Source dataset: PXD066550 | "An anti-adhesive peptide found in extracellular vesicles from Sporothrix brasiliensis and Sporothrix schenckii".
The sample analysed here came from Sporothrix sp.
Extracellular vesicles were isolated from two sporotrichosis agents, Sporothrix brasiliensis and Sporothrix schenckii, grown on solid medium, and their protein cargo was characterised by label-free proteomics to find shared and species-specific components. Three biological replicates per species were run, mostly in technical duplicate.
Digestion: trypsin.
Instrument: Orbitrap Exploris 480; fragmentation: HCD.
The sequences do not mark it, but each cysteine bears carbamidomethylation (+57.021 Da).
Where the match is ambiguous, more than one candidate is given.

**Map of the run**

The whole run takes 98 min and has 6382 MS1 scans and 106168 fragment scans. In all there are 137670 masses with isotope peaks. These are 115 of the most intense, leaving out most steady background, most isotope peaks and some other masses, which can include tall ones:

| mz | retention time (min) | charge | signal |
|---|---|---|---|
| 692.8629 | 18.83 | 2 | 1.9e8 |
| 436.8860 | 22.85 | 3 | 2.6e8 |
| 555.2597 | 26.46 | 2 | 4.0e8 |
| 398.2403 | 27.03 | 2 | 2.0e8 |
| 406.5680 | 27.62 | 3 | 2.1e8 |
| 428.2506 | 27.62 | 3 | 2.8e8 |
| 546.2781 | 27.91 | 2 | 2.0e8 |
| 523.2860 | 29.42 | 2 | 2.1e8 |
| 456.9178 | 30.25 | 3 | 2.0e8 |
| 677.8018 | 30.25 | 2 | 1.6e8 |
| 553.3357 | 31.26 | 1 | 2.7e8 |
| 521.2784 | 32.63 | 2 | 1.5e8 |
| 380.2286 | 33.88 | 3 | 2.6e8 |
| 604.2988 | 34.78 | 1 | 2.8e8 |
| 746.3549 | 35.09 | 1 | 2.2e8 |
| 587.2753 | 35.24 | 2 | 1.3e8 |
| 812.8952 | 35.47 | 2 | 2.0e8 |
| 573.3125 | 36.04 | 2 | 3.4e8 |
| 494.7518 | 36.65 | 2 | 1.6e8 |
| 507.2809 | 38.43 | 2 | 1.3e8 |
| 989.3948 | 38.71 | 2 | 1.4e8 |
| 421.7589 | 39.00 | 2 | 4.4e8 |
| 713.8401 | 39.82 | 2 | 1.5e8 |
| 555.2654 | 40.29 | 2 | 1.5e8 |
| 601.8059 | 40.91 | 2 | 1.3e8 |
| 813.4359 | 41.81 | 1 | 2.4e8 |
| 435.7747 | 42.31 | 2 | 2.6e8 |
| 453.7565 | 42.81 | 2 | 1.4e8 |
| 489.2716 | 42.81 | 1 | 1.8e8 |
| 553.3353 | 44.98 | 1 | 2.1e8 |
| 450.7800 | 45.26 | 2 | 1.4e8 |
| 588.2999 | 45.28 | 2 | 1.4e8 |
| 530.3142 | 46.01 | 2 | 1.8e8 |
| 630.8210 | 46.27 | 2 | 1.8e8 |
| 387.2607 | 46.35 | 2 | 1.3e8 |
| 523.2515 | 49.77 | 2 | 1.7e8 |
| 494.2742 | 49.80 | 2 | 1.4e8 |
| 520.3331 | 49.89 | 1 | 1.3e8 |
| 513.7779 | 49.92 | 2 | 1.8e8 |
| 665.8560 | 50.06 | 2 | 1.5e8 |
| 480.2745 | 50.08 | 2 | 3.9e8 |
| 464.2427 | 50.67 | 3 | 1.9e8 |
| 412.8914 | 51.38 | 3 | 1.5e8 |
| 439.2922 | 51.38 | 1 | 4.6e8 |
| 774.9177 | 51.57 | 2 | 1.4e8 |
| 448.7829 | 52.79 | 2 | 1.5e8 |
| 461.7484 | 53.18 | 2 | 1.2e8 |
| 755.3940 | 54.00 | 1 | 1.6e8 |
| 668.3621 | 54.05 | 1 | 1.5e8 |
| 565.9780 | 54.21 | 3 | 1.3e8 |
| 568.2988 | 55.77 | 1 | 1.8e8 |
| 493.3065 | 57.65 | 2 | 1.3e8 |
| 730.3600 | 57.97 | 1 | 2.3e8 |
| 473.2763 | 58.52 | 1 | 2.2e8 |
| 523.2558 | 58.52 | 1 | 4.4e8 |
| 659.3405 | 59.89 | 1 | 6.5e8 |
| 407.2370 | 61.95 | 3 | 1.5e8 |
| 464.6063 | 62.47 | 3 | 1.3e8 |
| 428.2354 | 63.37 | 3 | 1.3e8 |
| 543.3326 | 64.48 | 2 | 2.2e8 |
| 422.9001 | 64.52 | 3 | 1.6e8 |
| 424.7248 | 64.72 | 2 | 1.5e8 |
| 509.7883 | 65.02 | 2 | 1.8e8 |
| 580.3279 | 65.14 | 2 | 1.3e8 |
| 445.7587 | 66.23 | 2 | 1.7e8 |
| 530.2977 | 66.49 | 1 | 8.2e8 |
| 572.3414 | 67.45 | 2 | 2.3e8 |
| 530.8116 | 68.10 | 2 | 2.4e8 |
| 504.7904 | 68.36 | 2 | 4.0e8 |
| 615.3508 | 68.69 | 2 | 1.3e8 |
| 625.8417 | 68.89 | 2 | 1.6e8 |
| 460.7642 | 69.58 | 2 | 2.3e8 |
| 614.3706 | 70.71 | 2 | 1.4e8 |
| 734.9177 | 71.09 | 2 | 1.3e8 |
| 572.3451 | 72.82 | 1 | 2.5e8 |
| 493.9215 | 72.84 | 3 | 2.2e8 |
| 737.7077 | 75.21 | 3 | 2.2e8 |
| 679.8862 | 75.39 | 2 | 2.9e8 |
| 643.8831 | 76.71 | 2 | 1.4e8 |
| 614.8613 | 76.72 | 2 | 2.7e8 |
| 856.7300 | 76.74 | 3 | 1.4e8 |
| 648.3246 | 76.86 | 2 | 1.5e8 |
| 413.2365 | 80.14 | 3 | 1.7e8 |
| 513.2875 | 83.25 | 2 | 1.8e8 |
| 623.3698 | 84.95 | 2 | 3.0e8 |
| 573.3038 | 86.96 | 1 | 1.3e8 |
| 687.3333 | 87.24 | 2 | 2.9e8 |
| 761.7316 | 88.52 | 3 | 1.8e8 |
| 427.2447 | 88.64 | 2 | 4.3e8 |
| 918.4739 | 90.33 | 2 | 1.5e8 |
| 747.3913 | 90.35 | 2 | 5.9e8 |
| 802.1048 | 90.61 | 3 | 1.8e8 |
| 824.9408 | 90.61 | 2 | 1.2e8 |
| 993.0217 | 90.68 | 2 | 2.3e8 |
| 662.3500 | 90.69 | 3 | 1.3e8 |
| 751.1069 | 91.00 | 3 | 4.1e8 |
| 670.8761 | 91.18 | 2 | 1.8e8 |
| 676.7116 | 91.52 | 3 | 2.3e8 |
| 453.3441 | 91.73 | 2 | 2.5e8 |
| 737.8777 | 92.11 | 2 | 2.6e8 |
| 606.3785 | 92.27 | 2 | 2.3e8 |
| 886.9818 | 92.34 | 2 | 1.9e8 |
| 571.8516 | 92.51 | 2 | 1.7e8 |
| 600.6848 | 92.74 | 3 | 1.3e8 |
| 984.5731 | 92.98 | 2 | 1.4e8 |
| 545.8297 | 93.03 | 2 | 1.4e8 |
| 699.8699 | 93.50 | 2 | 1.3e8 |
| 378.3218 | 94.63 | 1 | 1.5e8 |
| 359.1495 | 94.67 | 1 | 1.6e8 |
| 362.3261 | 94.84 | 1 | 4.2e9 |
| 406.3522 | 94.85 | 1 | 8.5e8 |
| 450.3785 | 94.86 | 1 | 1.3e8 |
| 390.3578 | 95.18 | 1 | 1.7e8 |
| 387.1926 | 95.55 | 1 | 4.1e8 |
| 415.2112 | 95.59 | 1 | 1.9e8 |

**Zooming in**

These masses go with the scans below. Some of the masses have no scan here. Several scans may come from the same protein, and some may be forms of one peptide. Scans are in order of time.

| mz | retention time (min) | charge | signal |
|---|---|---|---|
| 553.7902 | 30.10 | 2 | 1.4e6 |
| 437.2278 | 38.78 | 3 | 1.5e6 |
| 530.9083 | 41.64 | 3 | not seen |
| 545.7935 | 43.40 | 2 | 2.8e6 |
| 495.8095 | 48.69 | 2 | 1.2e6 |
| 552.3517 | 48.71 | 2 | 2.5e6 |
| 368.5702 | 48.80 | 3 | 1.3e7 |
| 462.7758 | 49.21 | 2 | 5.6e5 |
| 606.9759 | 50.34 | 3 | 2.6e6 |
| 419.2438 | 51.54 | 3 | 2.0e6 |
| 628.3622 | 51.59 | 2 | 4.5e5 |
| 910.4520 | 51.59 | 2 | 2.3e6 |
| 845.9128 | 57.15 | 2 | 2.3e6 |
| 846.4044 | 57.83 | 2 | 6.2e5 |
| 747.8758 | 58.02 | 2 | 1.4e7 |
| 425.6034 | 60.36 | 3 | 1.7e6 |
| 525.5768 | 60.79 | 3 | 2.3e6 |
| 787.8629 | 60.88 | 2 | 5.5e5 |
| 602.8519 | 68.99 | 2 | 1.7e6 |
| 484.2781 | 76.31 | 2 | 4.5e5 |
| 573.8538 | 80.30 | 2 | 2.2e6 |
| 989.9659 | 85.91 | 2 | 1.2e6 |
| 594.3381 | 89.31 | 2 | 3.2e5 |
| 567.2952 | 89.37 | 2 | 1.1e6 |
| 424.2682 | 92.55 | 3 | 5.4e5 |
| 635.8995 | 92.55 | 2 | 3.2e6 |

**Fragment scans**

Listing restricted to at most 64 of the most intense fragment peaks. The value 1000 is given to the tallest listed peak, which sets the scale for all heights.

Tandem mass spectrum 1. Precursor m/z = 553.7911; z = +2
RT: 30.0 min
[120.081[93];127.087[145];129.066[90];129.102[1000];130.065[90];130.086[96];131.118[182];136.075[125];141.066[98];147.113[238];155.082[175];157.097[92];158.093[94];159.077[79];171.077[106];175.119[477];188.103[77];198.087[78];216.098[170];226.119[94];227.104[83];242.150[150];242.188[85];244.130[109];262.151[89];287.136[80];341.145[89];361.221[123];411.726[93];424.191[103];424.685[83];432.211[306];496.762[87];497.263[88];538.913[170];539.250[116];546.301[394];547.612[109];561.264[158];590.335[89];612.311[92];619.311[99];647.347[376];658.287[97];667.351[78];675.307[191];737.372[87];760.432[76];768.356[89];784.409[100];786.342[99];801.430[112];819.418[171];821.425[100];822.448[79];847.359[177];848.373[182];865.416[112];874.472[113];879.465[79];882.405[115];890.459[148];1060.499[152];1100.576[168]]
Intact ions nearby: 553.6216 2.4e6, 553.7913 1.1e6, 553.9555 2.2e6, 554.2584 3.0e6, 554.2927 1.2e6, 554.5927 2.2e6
Explained peaks: 147.113 [y1+], 590.335 [y6+], 737.372 [y7+], 865.416 [y8+], 242.150 [b2+], 129.102 [y1-H2O+], 130.086 [y1-NH3+], 242.188 [y2-H2O+], 801.430 [y8-CH4SO+]
Plausible peptides: {"LQQM[Oxidation]MAAGIK": "85%", "something else": "15%"}

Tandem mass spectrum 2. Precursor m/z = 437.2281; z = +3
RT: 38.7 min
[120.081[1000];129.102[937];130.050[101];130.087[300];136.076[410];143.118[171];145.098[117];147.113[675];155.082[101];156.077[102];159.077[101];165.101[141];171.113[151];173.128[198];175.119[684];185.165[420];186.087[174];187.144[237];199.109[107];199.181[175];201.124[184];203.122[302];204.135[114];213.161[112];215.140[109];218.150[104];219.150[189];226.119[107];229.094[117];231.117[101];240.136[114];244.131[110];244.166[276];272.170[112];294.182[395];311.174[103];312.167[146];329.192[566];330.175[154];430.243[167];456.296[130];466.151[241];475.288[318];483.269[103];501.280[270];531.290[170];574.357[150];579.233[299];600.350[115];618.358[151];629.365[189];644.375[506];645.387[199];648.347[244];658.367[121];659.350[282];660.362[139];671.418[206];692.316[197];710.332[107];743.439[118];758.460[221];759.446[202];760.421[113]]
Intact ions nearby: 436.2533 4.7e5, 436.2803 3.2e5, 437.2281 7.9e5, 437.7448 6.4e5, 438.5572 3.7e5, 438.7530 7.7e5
Explained peaks: 175.119 [y1+], 329.192 [y3+], 165.101 [y3++], 430.243 [y4+], 501.280 [y5+], 600.350 [y6+], 710.332 [b6+], 312.167 [y3-NH3+], 483.269 [y5-H2O+], 466.151 [b4-H2O+], 579.233 [b5-H2O+], 692.316 [b6-H2O+], 159.077 [a2+]
Plausible peptides: {"EGCHLIVATPGR": "45%", "EGCHLLVATPGR": "45%"}
Leucine and isoleucine cannot be told apart here.

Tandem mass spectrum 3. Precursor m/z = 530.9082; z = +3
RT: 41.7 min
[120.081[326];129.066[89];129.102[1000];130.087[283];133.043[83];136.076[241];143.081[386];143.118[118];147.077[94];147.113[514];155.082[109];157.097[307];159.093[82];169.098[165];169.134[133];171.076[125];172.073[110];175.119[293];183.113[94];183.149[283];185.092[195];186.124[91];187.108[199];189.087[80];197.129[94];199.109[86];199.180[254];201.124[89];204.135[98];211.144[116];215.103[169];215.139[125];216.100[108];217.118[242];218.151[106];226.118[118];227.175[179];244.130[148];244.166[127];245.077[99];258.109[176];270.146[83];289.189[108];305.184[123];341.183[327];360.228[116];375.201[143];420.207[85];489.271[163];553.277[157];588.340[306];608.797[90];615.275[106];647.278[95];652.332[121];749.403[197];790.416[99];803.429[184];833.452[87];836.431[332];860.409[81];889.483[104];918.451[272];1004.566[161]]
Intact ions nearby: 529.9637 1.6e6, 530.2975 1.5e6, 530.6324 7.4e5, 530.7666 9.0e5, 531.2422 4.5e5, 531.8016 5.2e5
Explained peaks: 147.113 [y1+], 204.135 [y2+], 305.184 [y3+], 420.207 [y4+], 860.409 [y8+], 647.278 [y11++], 185.092 [b2+], 129.102 [y1-H2O+], 130.087 [y1-NH3+], 186.124 [y2-H2O+], 187.108 [y2-NH3+], 615.275 [y11-CH4SO++], 157.097 [a2+], 133.043 [imm(C(cam))]
Plausible peptides: {"SPICCIM[Oxidation]GHVDTGK": "99%"}

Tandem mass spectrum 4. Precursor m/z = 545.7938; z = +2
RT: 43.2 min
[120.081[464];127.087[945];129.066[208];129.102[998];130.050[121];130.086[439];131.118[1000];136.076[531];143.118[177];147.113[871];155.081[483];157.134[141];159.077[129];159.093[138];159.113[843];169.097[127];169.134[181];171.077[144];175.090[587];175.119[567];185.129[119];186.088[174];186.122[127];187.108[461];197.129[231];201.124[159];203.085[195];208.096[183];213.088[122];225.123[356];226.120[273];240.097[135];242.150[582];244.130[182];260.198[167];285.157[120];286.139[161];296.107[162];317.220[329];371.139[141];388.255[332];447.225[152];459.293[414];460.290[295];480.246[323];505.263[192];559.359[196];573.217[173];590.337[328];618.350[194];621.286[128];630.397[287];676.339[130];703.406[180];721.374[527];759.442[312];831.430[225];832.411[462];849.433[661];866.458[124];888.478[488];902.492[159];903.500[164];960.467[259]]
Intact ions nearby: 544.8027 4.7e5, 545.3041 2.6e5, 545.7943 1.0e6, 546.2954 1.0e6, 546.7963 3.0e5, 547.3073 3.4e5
Compared with scan 1, the neutral mass is about 15.99 Da lighter. Recurring here: scan 1's b2+, y1+ and y6+. Moved by the same mass: that scan's y7+ to 721.374, y8+ to 849.433.
Explained peaks: 147.113 [y1+], 260.198 [y2+], 317.220 [y3+], 388.255 [y4+], 459.293 [y5+], 590.337 [y6+], 721.374 [y7+], 849.433 [y8+], 242.150 [b2+], 129.102 [y1-H2O+], 130.086 [y1-NH3+], 832.411 [y8-NH3+], 960.467 [y9-NH3+], 225.123 [b2-NH3+]
Plausible peptides: {"LQQMMAAGIK": "99%"}

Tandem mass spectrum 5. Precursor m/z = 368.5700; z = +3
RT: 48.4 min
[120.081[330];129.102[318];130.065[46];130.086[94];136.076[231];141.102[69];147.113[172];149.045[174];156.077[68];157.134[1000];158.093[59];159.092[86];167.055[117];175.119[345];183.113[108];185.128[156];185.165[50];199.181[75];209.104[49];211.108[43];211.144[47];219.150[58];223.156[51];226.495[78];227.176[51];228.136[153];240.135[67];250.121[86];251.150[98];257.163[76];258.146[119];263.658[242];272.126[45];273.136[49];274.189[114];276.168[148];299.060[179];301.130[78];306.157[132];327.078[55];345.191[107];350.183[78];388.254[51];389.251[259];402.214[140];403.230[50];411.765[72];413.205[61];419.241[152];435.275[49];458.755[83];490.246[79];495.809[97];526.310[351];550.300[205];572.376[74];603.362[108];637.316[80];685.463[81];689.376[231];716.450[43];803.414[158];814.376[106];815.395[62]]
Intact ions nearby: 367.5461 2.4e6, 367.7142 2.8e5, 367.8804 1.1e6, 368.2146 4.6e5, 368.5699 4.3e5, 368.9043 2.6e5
Explained peaks: 147.113 [y1+], 388.254 [y3+], 572.376 [y5+], 685.463 [y6+], 411.765 [y7++], 495.809 [y9++], 211.144 [b2+], 419.241 [b4+], 716.450 [b7+], 129.102 [y1-H2O+], 130.086 [y1-NH3+], 257.163 [y2-H2O+], 258.146 [y2-NH3+]
Plausible peptides: {"IPAHLLAIQK": "90%"}
Likely also present: AILNYHLTR [z=3] - 175.119 [y1+], 185.128 [b2+], 276.168 [y2+], 389.251 [y3+], 526.310 [y4+], 689.376 [y5+], 803.414 [y6+]

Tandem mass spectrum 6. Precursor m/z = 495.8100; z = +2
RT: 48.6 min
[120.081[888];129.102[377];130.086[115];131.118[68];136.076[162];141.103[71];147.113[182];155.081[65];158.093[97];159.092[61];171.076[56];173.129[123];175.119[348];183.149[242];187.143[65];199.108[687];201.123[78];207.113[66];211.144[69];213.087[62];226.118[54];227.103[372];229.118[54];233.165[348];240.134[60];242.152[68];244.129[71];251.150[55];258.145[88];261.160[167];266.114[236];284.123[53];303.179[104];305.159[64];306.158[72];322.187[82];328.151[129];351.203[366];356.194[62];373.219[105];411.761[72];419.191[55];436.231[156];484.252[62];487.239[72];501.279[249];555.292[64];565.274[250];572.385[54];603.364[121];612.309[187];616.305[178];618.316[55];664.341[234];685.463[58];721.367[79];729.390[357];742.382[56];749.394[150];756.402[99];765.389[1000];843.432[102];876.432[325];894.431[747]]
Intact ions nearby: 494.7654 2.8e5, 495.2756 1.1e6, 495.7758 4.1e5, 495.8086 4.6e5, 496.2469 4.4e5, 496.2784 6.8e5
Against scan 5, the neutral mass is about 113.08 Da lighter. Shared peaks include scan 5's y1+, y5+, y6+ and y7++. Moved by the same mass: that scan's b4+ to 306.158 (b3+ here), b7+ to 603.364 (b6+ here).
Explained peaks: 147.113 [y1+], 572.385 [y5+], 685.463 [y6+], 411.761 [y7++], 306.158 [b3+], 603.364 [b6+], 129.102 [y1-H2O+], 130.086 [y1-NH3+], 258.145 [y2-NH3+], 141.103 [a2+]
Plausible peptides: {"PAHLLAIQK": "80%", "something else": "20%"}

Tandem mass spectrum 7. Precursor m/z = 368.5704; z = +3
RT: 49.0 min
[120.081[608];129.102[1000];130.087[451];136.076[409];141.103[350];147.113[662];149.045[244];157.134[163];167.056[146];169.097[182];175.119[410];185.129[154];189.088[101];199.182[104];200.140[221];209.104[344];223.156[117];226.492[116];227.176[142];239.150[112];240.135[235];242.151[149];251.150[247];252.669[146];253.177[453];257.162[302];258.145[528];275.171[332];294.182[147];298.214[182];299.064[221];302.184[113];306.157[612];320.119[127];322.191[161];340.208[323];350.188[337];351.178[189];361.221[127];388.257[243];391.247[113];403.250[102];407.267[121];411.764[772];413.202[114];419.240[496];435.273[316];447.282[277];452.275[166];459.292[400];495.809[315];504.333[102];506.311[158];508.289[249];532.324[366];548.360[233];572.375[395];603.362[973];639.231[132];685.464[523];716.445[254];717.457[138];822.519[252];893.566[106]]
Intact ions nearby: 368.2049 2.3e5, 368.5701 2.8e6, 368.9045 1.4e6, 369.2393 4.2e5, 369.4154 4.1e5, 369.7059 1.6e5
Same precursor as scan 5. The peaks in common include scan 5's b4+, b7+, y1+, y3+, y5+, y6+, y7++ and y9++.
Explained peaks: 147.113 [y1+], 275.171 [y2+], 388.257 [y3+], 459.292 [y4+], 572.375 [y5+], 685.464 [y6+], 822.519 [y7+], 411.764 [y7++], 893.566 [y8+], 447.282 [y8++], 495.809 [y9++], 419.240 [b4+], 532.324 [b5+], 716.445 [b7+], 129.102 [y1-H2O+], 130.087 [y1-NH3+], 257.162 [y2-H2O+], 258.145 [y2-NH3+], 403.250 [y7-NH3++], 391.247 [a4+], 504.333 [a5+], 298.214 [int LLA], 306.157 [int PAH], 435.273 [int AHLL], 603.362 [int PAHLLA]
Plausible peptides: {"IPAHLLAIQK": "99%"}

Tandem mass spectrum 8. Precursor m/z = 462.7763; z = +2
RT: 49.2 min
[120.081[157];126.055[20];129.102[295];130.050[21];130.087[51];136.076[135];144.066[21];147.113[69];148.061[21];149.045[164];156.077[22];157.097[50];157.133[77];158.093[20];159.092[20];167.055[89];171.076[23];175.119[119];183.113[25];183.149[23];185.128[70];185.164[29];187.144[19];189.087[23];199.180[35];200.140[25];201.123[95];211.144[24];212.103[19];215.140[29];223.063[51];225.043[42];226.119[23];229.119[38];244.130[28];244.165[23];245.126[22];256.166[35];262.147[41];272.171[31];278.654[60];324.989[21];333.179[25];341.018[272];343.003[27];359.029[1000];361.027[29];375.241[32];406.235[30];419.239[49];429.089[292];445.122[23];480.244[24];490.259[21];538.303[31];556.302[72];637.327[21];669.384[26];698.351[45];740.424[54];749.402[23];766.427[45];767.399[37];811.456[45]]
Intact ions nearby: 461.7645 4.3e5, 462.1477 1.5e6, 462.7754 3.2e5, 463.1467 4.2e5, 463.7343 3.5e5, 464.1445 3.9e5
Explained peaks: 175.119 [y1+], 272.171 [y2+], 419.239 [y3+], 556.302 [y4+], 278.654 [y4++], 669.384 [y5+], 740.424 [y6+], 811.456 [y7+], 406.235 [y7++], 185.128 [b2+], 256.166 [b3+], 158.093 [y1-NH3+], 157.133 [a2+], 120.081 [imm(F)]
Plausible peptides: {"IAAIHFPR": "50%", "IAALHFPR": "50%"}
Leucine and isoleucine cannot be told apart here.

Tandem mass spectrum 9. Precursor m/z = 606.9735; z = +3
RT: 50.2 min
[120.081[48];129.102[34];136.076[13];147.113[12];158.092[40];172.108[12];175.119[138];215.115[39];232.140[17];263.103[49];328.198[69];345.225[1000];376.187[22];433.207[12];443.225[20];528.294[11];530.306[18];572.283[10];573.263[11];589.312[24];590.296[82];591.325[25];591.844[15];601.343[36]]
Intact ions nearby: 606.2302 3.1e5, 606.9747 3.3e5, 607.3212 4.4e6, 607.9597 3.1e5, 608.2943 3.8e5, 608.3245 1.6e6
Explained peaks: 175.119 [y1+], 530.306 [y4+], 601.343 [y5+], 158.092 [y1-NH3+], 120.081 [imm(F)]
Plausible peptides: {"KVDNNGFQDSLALQNR": "60%", "something else": "40%"}

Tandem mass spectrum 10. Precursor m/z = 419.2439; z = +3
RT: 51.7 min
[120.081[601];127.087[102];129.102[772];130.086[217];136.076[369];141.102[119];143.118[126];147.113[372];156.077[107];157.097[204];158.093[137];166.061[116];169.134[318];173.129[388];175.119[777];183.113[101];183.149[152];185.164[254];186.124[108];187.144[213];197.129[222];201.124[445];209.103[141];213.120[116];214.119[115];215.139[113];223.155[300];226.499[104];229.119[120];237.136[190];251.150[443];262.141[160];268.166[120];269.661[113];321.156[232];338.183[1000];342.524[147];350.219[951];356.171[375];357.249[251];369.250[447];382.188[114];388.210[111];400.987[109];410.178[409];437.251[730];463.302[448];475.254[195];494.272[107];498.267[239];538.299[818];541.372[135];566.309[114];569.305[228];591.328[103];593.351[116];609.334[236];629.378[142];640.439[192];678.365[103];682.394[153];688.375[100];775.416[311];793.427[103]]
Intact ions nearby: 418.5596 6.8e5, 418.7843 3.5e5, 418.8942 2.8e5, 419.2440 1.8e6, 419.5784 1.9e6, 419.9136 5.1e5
Explained peaks: 175.119 [y1+], 338.183 [y2+], 437.251 [y3+], 538.299 [y4+], 609.334 [y5+], 793.427 [y7+], 350.219 [b3+], 463.302 [b4+], 158.093 [y1-NH3+], 321.156 [y2-NH3+], 591.328 [y5-H2O+], 775.416 [y7-H2O+], 388.210 [y7-H2O++], 629.378 [b6-H2O+], 185.164 [a2+], 173.129 [int TV-CO], 183.113 [int TV-H2O], 201.124 [int TV], 223.155 [int HL-CO], 237.136 [int VH], 251.150 [int HL], 136.076 [imm(Y)]
Plausible peptides: {"LVHLPSATVYR": "99%"}

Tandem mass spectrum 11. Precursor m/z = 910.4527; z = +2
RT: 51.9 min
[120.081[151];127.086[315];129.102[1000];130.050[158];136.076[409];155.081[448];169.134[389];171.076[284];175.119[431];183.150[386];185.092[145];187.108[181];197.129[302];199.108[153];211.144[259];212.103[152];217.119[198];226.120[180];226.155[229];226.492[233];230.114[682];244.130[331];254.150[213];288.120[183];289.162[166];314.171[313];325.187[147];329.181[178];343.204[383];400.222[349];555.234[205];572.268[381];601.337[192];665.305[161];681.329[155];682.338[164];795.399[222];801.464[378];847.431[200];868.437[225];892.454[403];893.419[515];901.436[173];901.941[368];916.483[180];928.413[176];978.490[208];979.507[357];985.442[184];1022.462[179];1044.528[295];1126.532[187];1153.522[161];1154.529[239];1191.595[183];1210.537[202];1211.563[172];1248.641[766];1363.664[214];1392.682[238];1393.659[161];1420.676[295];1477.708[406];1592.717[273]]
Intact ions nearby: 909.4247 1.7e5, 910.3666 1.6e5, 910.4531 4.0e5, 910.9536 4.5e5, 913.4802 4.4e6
Explained peaks: 175.119 [y1+], 289.162 [y2+], 601.337 [y5+], 801.464 [y7+], 916.483 [y8+], 1044.528 [y9+], 1191.595 [y10+], 1248.641 [y11+], 1363.664 [y12+], 682.338 [y12++], 1477.708 [y13+], 1592.717 [y14+], 343.204 [b3+], 572.268 [b5+], 211.144 [b2-NH3+], 325.187 [b3-H2O+], 555.234 [b5-NH3+], 901.436 [p-H2O++], 901.941 [p-NH3++], 120.081 [imm(F)]
Plausible peptides: {"KVDNN[Deamidated]GFQDSLALQNR": "99%"}

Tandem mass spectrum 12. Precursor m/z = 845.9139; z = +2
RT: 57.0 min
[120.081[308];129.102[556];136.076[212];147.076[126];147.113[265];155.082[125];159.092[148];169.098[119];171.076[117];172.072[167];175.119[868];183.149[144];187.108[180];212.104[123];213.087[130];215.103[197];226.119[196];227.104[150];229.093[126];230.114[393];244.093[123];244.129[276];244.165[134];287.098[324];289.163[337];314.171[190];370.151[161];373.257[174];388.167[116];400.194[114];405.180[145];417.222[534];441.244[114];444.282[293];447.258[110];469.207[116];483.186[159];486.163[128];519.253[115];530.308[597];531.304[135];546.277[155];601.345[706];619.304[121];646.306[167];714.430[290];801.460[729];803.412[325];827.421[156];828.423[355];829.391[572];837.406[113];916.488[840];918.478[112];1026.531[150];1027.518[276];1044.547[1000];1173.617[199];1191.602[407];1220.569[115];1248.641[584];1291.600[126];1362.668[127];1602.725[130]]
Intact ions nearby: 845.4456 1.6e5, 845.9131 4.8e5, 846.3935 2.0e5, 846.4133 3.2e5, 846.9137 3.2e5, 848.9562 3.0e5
Compared with scan 11, this peptide measures about 129.08 Da lighter. The peaks in common include that scan's y1+, y2+, y5+, y7+, y8+, y9+, y10+ and y11+.
Explained peaks: 175.119 [y1+], 289.163 [y2+], 417.222 [y3+], 530.308 [y4+], 601.345 [y5+], 714.430 [y6+], 801.460 [y7+], 916.488 [y8+], 1044.547 [y9+], 1191.602 [y10+], 1248.641 [y11+], 1362.668 [y12+], 215.103 [b2+], 400.194 [y3-NH3+], 1026.531 [y9-H2O+], 1027.518 [y9-NH3+], 1173.617 [y10-H2O+], 483.186 [b5-NH3+], 187.108 [a2+], 837.406 [p-NH3++], 172.072 [int NG], 229.093 [int NN], 244.093 [int QD], 120.081 [imm(F)]
Plausible peptides: {"VDNNGFQDSLALQNR": "99%"}

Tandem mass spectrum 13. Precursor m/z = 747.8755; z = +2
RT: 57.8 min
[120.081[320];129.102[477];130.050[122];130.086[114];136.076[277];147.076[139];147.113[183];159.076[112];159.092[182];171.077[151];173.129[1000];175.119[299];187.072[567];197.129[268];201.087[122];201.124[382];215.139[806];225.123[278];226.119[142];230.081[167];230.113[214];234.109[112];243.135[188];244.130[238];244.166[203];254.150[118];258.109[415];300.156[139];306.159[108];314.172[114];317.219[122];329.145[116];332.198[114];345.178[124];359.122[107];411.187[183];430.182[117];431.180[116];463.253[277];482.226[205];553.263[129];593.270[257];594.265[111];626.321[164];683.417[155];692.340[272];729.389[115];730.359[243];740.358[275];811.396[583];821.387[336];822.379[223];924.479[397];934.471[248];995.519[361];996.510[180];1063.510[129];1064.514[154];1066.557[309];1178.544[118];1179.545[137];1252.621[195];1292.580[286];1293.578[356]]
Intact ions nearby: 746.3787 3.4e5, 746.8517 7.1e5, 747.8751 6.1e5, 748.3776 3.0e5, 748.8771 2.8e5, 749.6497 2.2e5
Explained peaks: none made
Plausible peptides: not identified

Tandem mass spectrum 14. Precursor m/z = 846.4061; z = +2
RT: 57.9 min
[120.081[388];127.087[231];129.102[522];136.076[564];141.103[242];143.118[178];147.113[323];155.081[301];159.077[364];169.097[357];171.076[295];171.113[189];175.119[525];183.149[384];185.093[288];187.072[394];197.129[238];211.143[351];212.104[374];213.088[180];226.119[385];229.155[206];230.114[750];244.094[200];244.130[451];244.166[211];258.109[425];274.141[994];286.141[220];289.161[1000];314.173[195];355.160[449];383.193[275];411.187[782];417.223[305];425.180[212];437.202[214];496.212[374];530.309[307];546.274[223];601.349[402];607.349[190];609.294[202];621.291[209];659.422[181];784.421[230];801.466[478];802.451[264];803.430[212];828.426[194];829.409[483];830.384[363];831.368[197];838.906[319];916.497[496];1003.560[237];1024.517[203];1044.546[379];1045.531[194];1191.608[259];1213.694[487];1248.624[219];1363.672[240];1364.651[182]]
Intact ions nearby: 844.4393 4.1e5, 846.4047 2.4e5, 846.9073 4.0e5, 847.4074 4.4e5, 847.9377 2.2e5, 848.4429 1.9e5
Relative to scan 12, this peptide measures about 0.98 Da heavier. Shared peaks include scan 12's y3+, y4+, y5+, y7+, y8+, y9+, y10+ and y11+. Moved by the same mass: that scan's y12+ to 1363.672.
Explained peaks: 175.119 [y1+], 289.161 [y2+], 417.223 [y3+], 530.309 [y4+], 601.349 [y5+], 801.466 [y7+], 916.497 [y8+], 1044.546 [y9+], 1191.608 [y10+], 1248.624 [y11+], 1363.672 [y12+], 784.421 [y7-NH3+], 120.081 [imm(F)]
Plausible peptides: {"VDNN[Deamidated]GFQDSLALQNR": "85%", "something else": "15%"}

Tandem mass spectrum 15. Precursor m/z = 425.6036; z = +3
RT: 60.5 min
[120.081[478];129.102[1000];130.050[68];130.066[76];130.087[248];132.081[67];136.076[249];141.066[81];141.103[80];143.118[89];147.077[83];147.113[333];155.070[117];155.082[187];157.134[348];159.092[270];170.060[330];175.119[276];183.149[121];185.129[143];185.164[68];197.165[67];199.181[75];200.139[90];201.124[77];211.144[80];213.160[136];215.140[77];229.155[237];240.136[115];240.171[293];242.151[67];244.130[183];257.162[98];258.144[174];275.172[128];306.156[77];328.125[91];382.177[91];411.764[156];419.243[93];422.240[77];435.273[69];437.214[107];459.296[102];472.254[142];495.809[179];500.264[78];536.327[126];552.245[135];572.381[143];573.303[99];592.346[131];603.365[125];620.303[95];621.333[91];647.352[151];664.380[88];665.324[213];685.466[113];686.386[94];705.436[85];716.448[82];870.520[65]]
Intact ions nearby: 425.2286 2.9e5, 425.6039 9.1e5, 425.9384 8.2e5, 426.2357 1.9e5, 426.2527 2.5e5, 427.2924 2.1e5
Against scan 7, the neutral mass is about 171.10 Da heavier. Recurring here: that scan's y1+, y2+, y4+, y5+, y6+, y7++ and y9++.
Explained peaks: 147.113 [y1+], 275.172 [y2+], 459.296 [y4+], 572.381 [y5+], 685.466 [y6+], 411.764 [y7++], 495.809 [y9++], 129.102 [y1-H2O+], 130.087 [y1-NH3+], 257.162 [y2-H2O+], 258.144 [y2-NH3+], 435.273 [b4-H2O+], 870.520 [b8-NH3+]
Plausible peptides: {"[Carbamyl]-KIPAHLLAIQK": "70%", "K[Carbamyl]IPAHLLAIQK": "20%"}
Positional isomers that this scan does not fully resolve.

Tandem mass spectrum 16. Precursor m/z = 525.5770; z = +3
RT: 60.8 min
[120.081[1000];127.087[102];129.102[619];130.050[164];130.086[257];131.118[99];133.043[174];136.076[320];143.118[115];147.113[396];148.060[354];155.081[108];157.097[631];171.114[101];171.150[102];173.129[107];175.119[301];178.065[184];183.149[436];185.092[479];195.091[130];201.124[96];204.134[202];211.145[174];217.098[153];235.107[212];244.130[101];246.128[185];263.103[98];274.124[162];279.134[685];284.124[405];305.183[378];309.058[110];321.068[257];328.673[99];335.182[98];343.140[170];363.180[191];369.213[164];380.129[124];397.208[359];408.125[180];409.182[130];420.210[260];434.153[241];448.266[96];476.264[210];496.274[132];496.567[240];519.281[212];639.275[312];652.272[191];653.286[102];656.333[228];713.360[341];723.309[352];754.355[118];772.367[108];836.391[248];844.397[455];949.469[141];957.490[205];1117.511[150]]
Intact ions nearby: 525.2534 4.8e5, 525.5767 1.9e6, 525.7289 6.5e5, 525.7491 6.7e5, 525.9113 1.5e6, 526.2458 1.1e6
Against scan 3, this peptide measures about 15.99 Da lighter. Recurring here: scan 3's b2+, y1+, y2+, y3+ and y4+. Moved by the same mass, divided by the ion's charge: scan 3's y8+ to 844.397, y11++ to 639.275.
Explained peaks: 147.113 [y1+], 204.134 [y2+], 305.183 [y3+], 420.210 [y4+], 519.281 [y5+], 656.333 [y6+], 328.673 [y6++], 713.360 [y7+], 844.397 [y8+], 957.490 [y9+], 1117.511 [y10+], 639.275 [y11++], 496.567 [y13+++], 185.092 [b2+], 129.102 [y1-H2O+], 130.086 [y1-NH3+], 157.097 [a2+], 409.182 [int GHVD], 434.153 [int ICC], 133.043 [imm(C(cam))]
Plausible peptides: {"SPICCIMGHVDTGK": "99%"}

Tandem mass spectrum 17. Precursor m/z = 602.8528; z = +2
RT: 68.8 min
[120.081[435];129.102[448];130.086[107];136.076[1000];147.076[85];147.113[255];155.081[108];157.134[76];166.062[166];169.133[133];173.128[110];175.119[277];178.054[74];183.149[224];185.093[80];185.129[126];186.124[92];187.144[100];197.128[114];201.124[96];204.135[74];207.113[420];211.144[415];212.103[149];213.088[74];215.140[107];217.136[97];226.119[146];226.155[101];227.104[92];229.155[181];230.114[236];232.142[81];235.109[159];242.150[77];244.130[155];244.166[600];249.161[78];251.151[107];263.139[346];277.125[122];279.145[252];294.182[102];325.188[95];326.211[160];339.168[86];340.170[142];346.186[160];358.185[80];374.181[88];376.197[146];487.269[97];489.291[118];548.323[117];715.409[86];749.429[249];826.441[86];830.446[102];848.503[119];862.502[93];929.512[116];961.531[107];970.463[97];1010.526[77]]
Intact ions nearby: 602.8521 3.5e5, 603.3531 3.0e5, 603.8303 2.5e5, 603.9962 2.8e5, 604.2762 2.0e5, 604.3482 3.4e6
Explained peaks: 147.113 [y1+], 244.166 [y2+], 749.429 [y7+], 862.502 [y8+], 230.114 [b2+], 961.531 [b9+], 129.102 [y1-H2O+], 130.086 [y1-NH3+], 226.155 [y2-H2O+], 326.211 [y3-NH3+], 249.161 [y5-H2O++], 212.103 [b2-H2O+], 213.088 [b2-NH3+], 325.188 [b3-H2O+], 120.081 [imm(F)]
Plausible peptides: {"QTLLFSATVPK": "99%"}

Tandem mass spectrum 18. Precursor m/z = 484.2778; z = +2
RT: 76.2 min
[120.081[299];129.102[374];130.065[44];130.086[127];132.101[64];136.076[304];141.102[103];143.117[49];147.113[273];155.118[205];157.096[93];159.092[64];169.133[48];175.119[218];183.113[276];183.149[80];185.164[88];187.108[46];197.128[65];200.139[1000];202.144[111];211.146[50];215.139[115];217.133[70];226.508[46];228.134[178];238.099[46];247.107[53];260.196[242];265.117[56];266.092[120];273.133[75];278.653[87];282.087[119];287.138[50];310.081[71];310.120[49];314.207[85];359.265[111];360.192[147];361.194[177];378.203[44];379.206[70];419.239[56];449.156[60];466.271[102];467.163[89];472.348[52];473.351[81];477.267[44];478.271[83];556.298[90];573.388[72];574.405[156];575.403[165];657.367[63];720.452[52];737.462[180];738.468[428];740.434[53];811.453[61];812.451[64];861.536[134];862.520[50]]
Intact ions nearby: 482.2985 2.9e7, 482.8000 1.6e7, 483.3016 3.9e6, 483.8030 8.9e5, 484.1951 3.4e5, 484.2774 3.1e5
Explained peaks: 175.119 [y1+], 419.239 [y3+], 556.298 [y4+], 278.653 [y4++], 811.453 [y7+], 157.096 [b1+], 228.134 [b2+], 129.102 [a1+], 200.139 [a2+], 120.081 [imm(F)], 812.451 [y7+ M+1]
Plausible peptides: {"[Carbamyl]-IAAIHFPR": "20%", "[Carbamyl]-IAALHFPR": "20%", "something else": "60%"}
Leucine and isoleucine cannot be told apart here.

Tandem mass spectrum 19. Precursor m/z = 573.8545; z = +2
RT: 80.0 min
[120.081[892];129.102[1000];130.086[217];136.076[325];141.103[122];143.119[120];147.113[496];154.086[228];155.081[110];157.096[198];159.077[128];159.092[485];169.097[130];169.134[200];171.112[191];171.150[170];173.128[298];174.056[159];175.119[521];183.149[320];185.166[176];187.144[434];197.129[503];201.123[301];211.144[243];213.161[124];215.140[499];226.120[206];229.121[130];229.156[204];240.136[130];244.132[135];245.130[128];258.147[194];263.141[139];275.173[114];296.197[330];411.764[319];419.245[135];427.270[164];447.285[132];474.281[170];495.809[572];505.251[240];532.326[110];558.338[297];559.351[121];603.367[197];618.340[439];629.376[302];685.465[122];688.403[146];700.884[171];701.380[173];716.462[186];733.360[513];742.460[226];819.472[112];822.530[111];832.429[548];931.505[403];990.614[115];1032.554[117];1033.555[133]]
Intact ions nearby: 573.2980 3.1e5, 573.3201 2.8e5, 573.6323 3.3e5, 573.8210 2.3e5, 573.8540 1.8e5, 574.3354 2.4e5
Against scan 7, the neutral mass is about 43.01 Da heavier. Shared peaks include that scan's y1+, y2+, y6+, y7+, y7++, y8++ and y9++.
Explained peaks: 147.113 [y1+], 275.173 [y2+], 685.465 [y6+], 822.530 [y7+], 411.764 [y7++], 447.285 [y8++], 990.614 [y9+], 495.809 [y9++], 157.096 [b1+], 688.403 [b6+], 130.086 [y1-NH3+], 258.147 [y2-NH3+], 129.102 [a1+], 532.326 [int PAHLL], 603.367 [int PAHLLA]
Plausible peptides: {"[Carbamyl]-IPAHLLAIQK": "90%"}

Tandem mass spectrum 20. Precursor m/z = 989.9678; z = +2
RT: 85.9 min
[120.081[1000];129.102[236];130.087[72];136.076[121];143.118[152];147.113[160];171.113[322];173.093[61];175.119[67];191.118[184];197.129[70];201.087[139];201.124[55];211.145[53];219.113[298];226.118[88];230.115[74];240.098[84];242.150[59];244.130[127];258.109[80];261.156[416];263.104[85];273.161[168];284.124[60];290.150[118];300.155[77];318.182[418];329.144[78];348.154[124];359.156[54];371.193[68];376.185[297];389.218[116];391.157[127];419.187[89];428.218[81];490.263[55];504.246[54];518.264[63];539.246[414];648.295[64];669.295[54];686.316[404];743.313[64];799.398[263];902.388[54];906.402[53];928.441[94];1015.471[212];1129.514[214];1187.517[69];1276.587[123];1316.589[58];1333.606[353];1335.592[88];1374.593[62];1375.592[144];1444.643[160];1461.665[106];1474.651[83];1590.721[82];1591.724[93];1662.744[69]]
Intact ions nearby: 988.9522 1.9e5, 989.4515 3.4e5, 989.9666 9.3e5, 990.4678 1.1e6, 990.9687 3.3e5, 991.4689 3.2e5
Explained peaks: 147.113 [y1+], 261.156 [y2+], 376.185 [y3+], 539.246 [y4+], 686.316 [y5+], 799.398 [y6+], 928.441 [y7+], 1015.471 [y8+], 1129.514 [y9+], 1276.587 [y10+], 1333.606 [y11+], 1461.665 [y12+], 1590.721 [y13+], 171.113 [b2+], 318.182 [b3+], 389.218 [b4+], 518.264 [b5+], 129.102 [y1-H2O+], 130.087 [y1-NH3+], 244.130 [y2-NH3+], 359.156 [y3-NH3+], 669.295 [y5-NH3+], 1316.589 [y11-NH3+], 1444.643 [y12-NH3+], 143.118 [a2+], 490.263 [a5+], 173.093 [int AE-CO], 191.118 [int AF-CO], 201.087 [int AE], 219.113 [int AF], 230.115 [int EQ-CO], 240.098 [int EQ-H2O], 258.109 [int EQ], 290.150 [int AFA], 329.144 [int AEQ], 348.154 [int FAE], 120.081 [imm(F)], 136.076 [imm(Y)], 1591.724 [y13+ M+1]
Plausible peptides: {"VAFAEQGFNSELFYDNK": "99%"}

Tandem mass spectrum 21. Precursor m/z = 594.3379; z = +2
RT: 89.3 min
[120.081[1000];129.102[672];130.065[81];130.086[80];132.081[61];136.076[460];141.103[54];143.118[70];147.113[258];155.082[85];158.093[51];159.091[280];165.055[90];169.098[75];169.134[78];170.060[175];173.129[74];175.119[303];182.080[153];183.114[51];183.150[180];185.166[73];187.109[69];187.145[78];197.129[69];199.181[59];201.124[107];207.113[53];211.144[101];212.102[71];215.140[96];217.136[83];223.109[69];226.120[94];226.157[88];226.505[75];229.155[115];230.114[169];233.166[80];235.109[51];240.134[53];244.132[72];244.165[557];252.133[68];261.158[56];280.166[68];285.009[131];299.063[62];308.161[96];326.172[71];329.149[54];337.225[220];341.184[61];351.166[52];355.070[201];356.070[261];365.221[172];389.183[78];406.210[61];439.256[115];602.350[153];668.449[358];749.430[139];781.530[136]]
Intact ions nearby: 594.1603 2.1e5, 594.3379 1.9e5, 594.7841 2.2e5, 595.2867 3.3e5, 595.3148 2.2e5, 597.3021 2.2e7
Relative to scan 17, the neutral mass is about 17.03 Da lighter. Shared peaks include scan 17's y1+, y2+ and y7+.
Explained peaks: 147.113 [y1+], 244.165 [y2+], 602.350 [y6+], 749.430 [y7+], 326.172 [b3+], 439.256 [b4+], 129.102 [y1-H2O+], 130.086 [y1-NH3+], 226.157 [y2-H2O+], 308.161 [b3-H2O+], 120.081 [imm(F)]
Plausible peptides: {"[Gln->pyro-Glu]-QTLLFSATVPK": "98%"}

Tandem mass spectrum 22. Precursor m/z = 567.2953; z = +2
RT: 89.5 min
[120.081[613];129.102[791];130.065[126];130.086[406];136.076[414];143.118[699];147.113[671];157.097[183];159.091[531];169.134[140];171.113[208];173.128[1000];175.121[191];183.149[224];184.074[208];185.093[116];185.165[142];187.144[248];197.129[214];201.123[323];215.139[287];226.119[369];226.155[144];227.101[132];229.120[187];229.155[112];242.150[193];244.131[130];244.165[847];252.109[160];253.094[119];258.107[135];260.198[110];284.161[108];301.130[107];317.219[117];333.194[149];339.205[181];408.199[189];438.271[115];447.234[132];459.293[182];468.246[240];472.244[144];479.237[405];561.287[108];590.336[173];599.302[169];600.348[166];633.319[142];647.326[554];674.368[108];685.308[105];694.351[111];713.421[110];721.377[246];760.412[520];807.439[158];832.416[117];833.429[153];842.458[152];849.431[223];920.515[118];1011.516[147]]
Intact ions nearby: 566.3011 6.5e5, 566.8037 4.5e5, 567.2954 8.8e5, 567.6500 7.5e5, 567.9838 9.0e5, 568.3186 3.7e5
Relative to scan 4, the neutral mass is about 43.00 Da heavier. Recurring here: that scan's y1+, y2+, y3+, y5+, y6+, y7+ and y8+.
Explained peaks: 147.113 [y1+], 260.198 [y2+], 317.219 [y3+], 459.293 [y5+], 590.336 [y6+], 721.377 [y7+], 849.431 [y8+], 157.097 [b1+], 130.086 [y1-NH3+], 832.416 [y8-NH3+], 129.102 [a1+], 242.150 [int AGI]
Plausible peptides: {"[Carbamyl]-LQQMMAAGIK": "90%"}

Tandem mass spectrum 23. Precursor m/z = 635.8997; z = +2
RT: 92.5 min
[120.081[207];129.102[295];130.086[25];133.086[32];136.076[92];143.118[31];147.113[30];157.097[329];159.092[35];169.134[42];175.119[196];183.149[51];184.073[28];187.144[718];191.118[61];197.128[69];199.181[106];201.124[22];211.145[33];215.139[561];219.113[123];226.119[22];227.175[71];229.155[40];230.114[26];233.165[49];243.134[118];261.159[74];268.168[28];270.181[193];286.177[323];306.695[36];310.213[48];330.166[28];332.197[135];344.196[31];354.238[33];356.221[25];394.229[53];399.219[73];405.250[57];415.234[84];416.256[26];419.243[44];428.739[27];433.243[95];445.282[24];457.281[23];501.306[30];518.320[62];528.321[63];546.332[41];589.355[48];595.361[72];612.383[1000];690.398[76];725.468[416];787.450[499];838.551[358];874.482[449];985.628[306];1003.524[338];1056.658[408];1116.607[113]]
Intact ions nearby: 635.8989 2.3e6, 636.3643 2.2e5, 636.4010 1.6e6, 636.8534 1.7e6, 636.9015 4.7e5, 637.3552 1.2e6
Explained peaks: 175.119 [y1+], 416.256 [y3+], 612.383 [y5+], 306.695 [y5++], 725.468 [y6+], 838.551 [y7+], 985.628 [y8+], 1056.658 [y9+], 215.139 [b2+], 286.177 [b3+], 433.243 [b4+], 546.332 [b5+], 595.361 [y5-NH3+], 197.128 [b2-H2O+], 268.168 [b3-H2O+], 415.234 [b4-H2O+], 528.321 [b5-H2O+], 187.144 [a2+], 405.250 [a4+], 183.149 [int IP-CO], 191.118 [int AF-CO], 199.181 [int LI-CO], 211.145 [int IP], 219.113 [int AF], 227.175 [int LI], 233.165 [int FL-CO], 261.159 [int FL], 310.213 [int IPV], 332.197 [int LAF], 445.282 [int LAFL], 120.081 [imm(F)]
Plausible peptides: {"TLAFLIPVIQR": "99%"}

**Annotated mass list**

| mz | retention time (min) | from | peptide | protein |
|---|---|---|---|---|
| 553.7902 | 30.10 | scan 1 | LQQM[Oxidation]MAAGIK | FUN12 |
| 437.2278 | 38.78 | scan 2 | EGCHLIVATPGR (I or L uncertain) | ATP-dependent RNA helicase (A0ABP0DME6) |
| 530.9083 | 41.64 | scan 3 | SPICCIM[Oxidation]GHVDTGK | FUN12 |
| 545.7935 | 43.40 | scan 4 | LQQMMAAGIK | FUN12 |
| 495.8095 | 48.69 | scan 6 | PAHLLAIQK (uncertain) | FUN12, if the peptide is right |
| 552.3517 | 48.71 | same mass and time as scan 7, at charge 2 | IPAHLLAIQK | FUN12 |
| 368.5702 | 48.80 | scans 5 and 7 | IPAHLLAIQK | FUN12 |
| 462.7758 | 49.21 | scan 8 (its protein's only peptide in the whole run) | IAAIHFPR (I or L uncertain) | Zip family zinc transporter (A0ABP0C4Z1) (rests on one peptide) |
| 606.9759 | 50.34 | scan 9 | KVDNNGFQDSLALQNR (uncertain) | FUN12, if the peptide is right |
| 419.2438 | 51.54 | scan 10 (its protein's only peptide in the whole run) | LVHLPSATVYR | UTP18 (rests on one peptide) |
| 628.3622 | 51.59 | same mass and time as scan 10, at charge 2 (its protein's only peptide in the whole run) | LVHLPSATVYR | UTP18 (rests on one peptide) |
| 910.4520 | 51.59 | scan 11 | KVDNN[Deamidated]GFQDSLALQNR | FUN12 |
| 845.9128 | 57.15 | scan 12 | VDNNGFQDSLALQNR | FUN12 |
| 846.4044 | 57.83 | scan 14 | VDNN[Deamidated]GFQDSLALQNR | FUN12 |
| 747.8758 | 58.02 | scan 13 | unlabelled | - |
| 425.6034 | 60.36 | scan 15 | [Carbamyl]-KIPAHLLAIQK (site uncertain) | FUN12 |
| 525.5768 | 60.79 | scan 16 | SPICCIMGHVDTGK | FUN12 |
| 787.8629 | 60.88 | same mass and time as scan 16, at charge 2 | SPICCIMGHVDTGK | FUN12 |
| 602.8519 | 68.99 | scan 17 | QTLLFSATVPK | ATP-dependent RNA helicase (A0ABP0DME6) |
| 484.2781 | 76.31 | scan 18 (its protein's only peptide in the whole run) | [Carbamyl]-IAAIHFPR (only a guess) | Zip family zinc transporter (A0ABP0C4Z1), if the peptide is right (rests on one peptide) |
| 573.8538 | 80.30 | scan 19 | [Carbamyl]-IPAHLLAIQK | FUN12 |
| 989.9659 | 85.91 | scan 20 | VAFAEQGFNSELFYDNK | a variant or close relative of FUN12 |
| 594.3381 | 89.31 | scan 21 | [Gln->pyro-Glu]-QTLLFSATVPK | ATP-dependent RNA helicase (A0ABP0DME6) |
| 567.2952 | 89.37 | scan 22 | [Carbamyl]-LQQMMAAGIK | FUN12 |
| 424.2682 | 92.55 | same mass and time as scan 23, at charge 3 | TLAFLIPVIQR | ATP-dependent RNA helicase (A0ABP0DME6) |
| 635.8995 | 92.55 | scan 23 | TLAFLIPVIQR | ATP-dependent RNA helicase (A0ABP0DME6) |

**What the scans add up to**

- Scans 1, 3, 4, 5, 7, 11, 12, 14, 15, 16, 19, 20 and 22: 7 peptides of Eukaryotic translation initiation factor 5B (FUN12, A0ABP0B8W8, Sporothrix eucalyptigena) or of its close relatives. Scans 6 and 9 may belong here too.
- Scans 2, 17, 21 and 23: 3 peptides of ATP-dependent RNA helicase (SEPCBS57363_003292, A0ABP0DME6, Sporothrix epigloea). These scans cover residues 145-155, 225-236 and 288-298 of its 711 residues.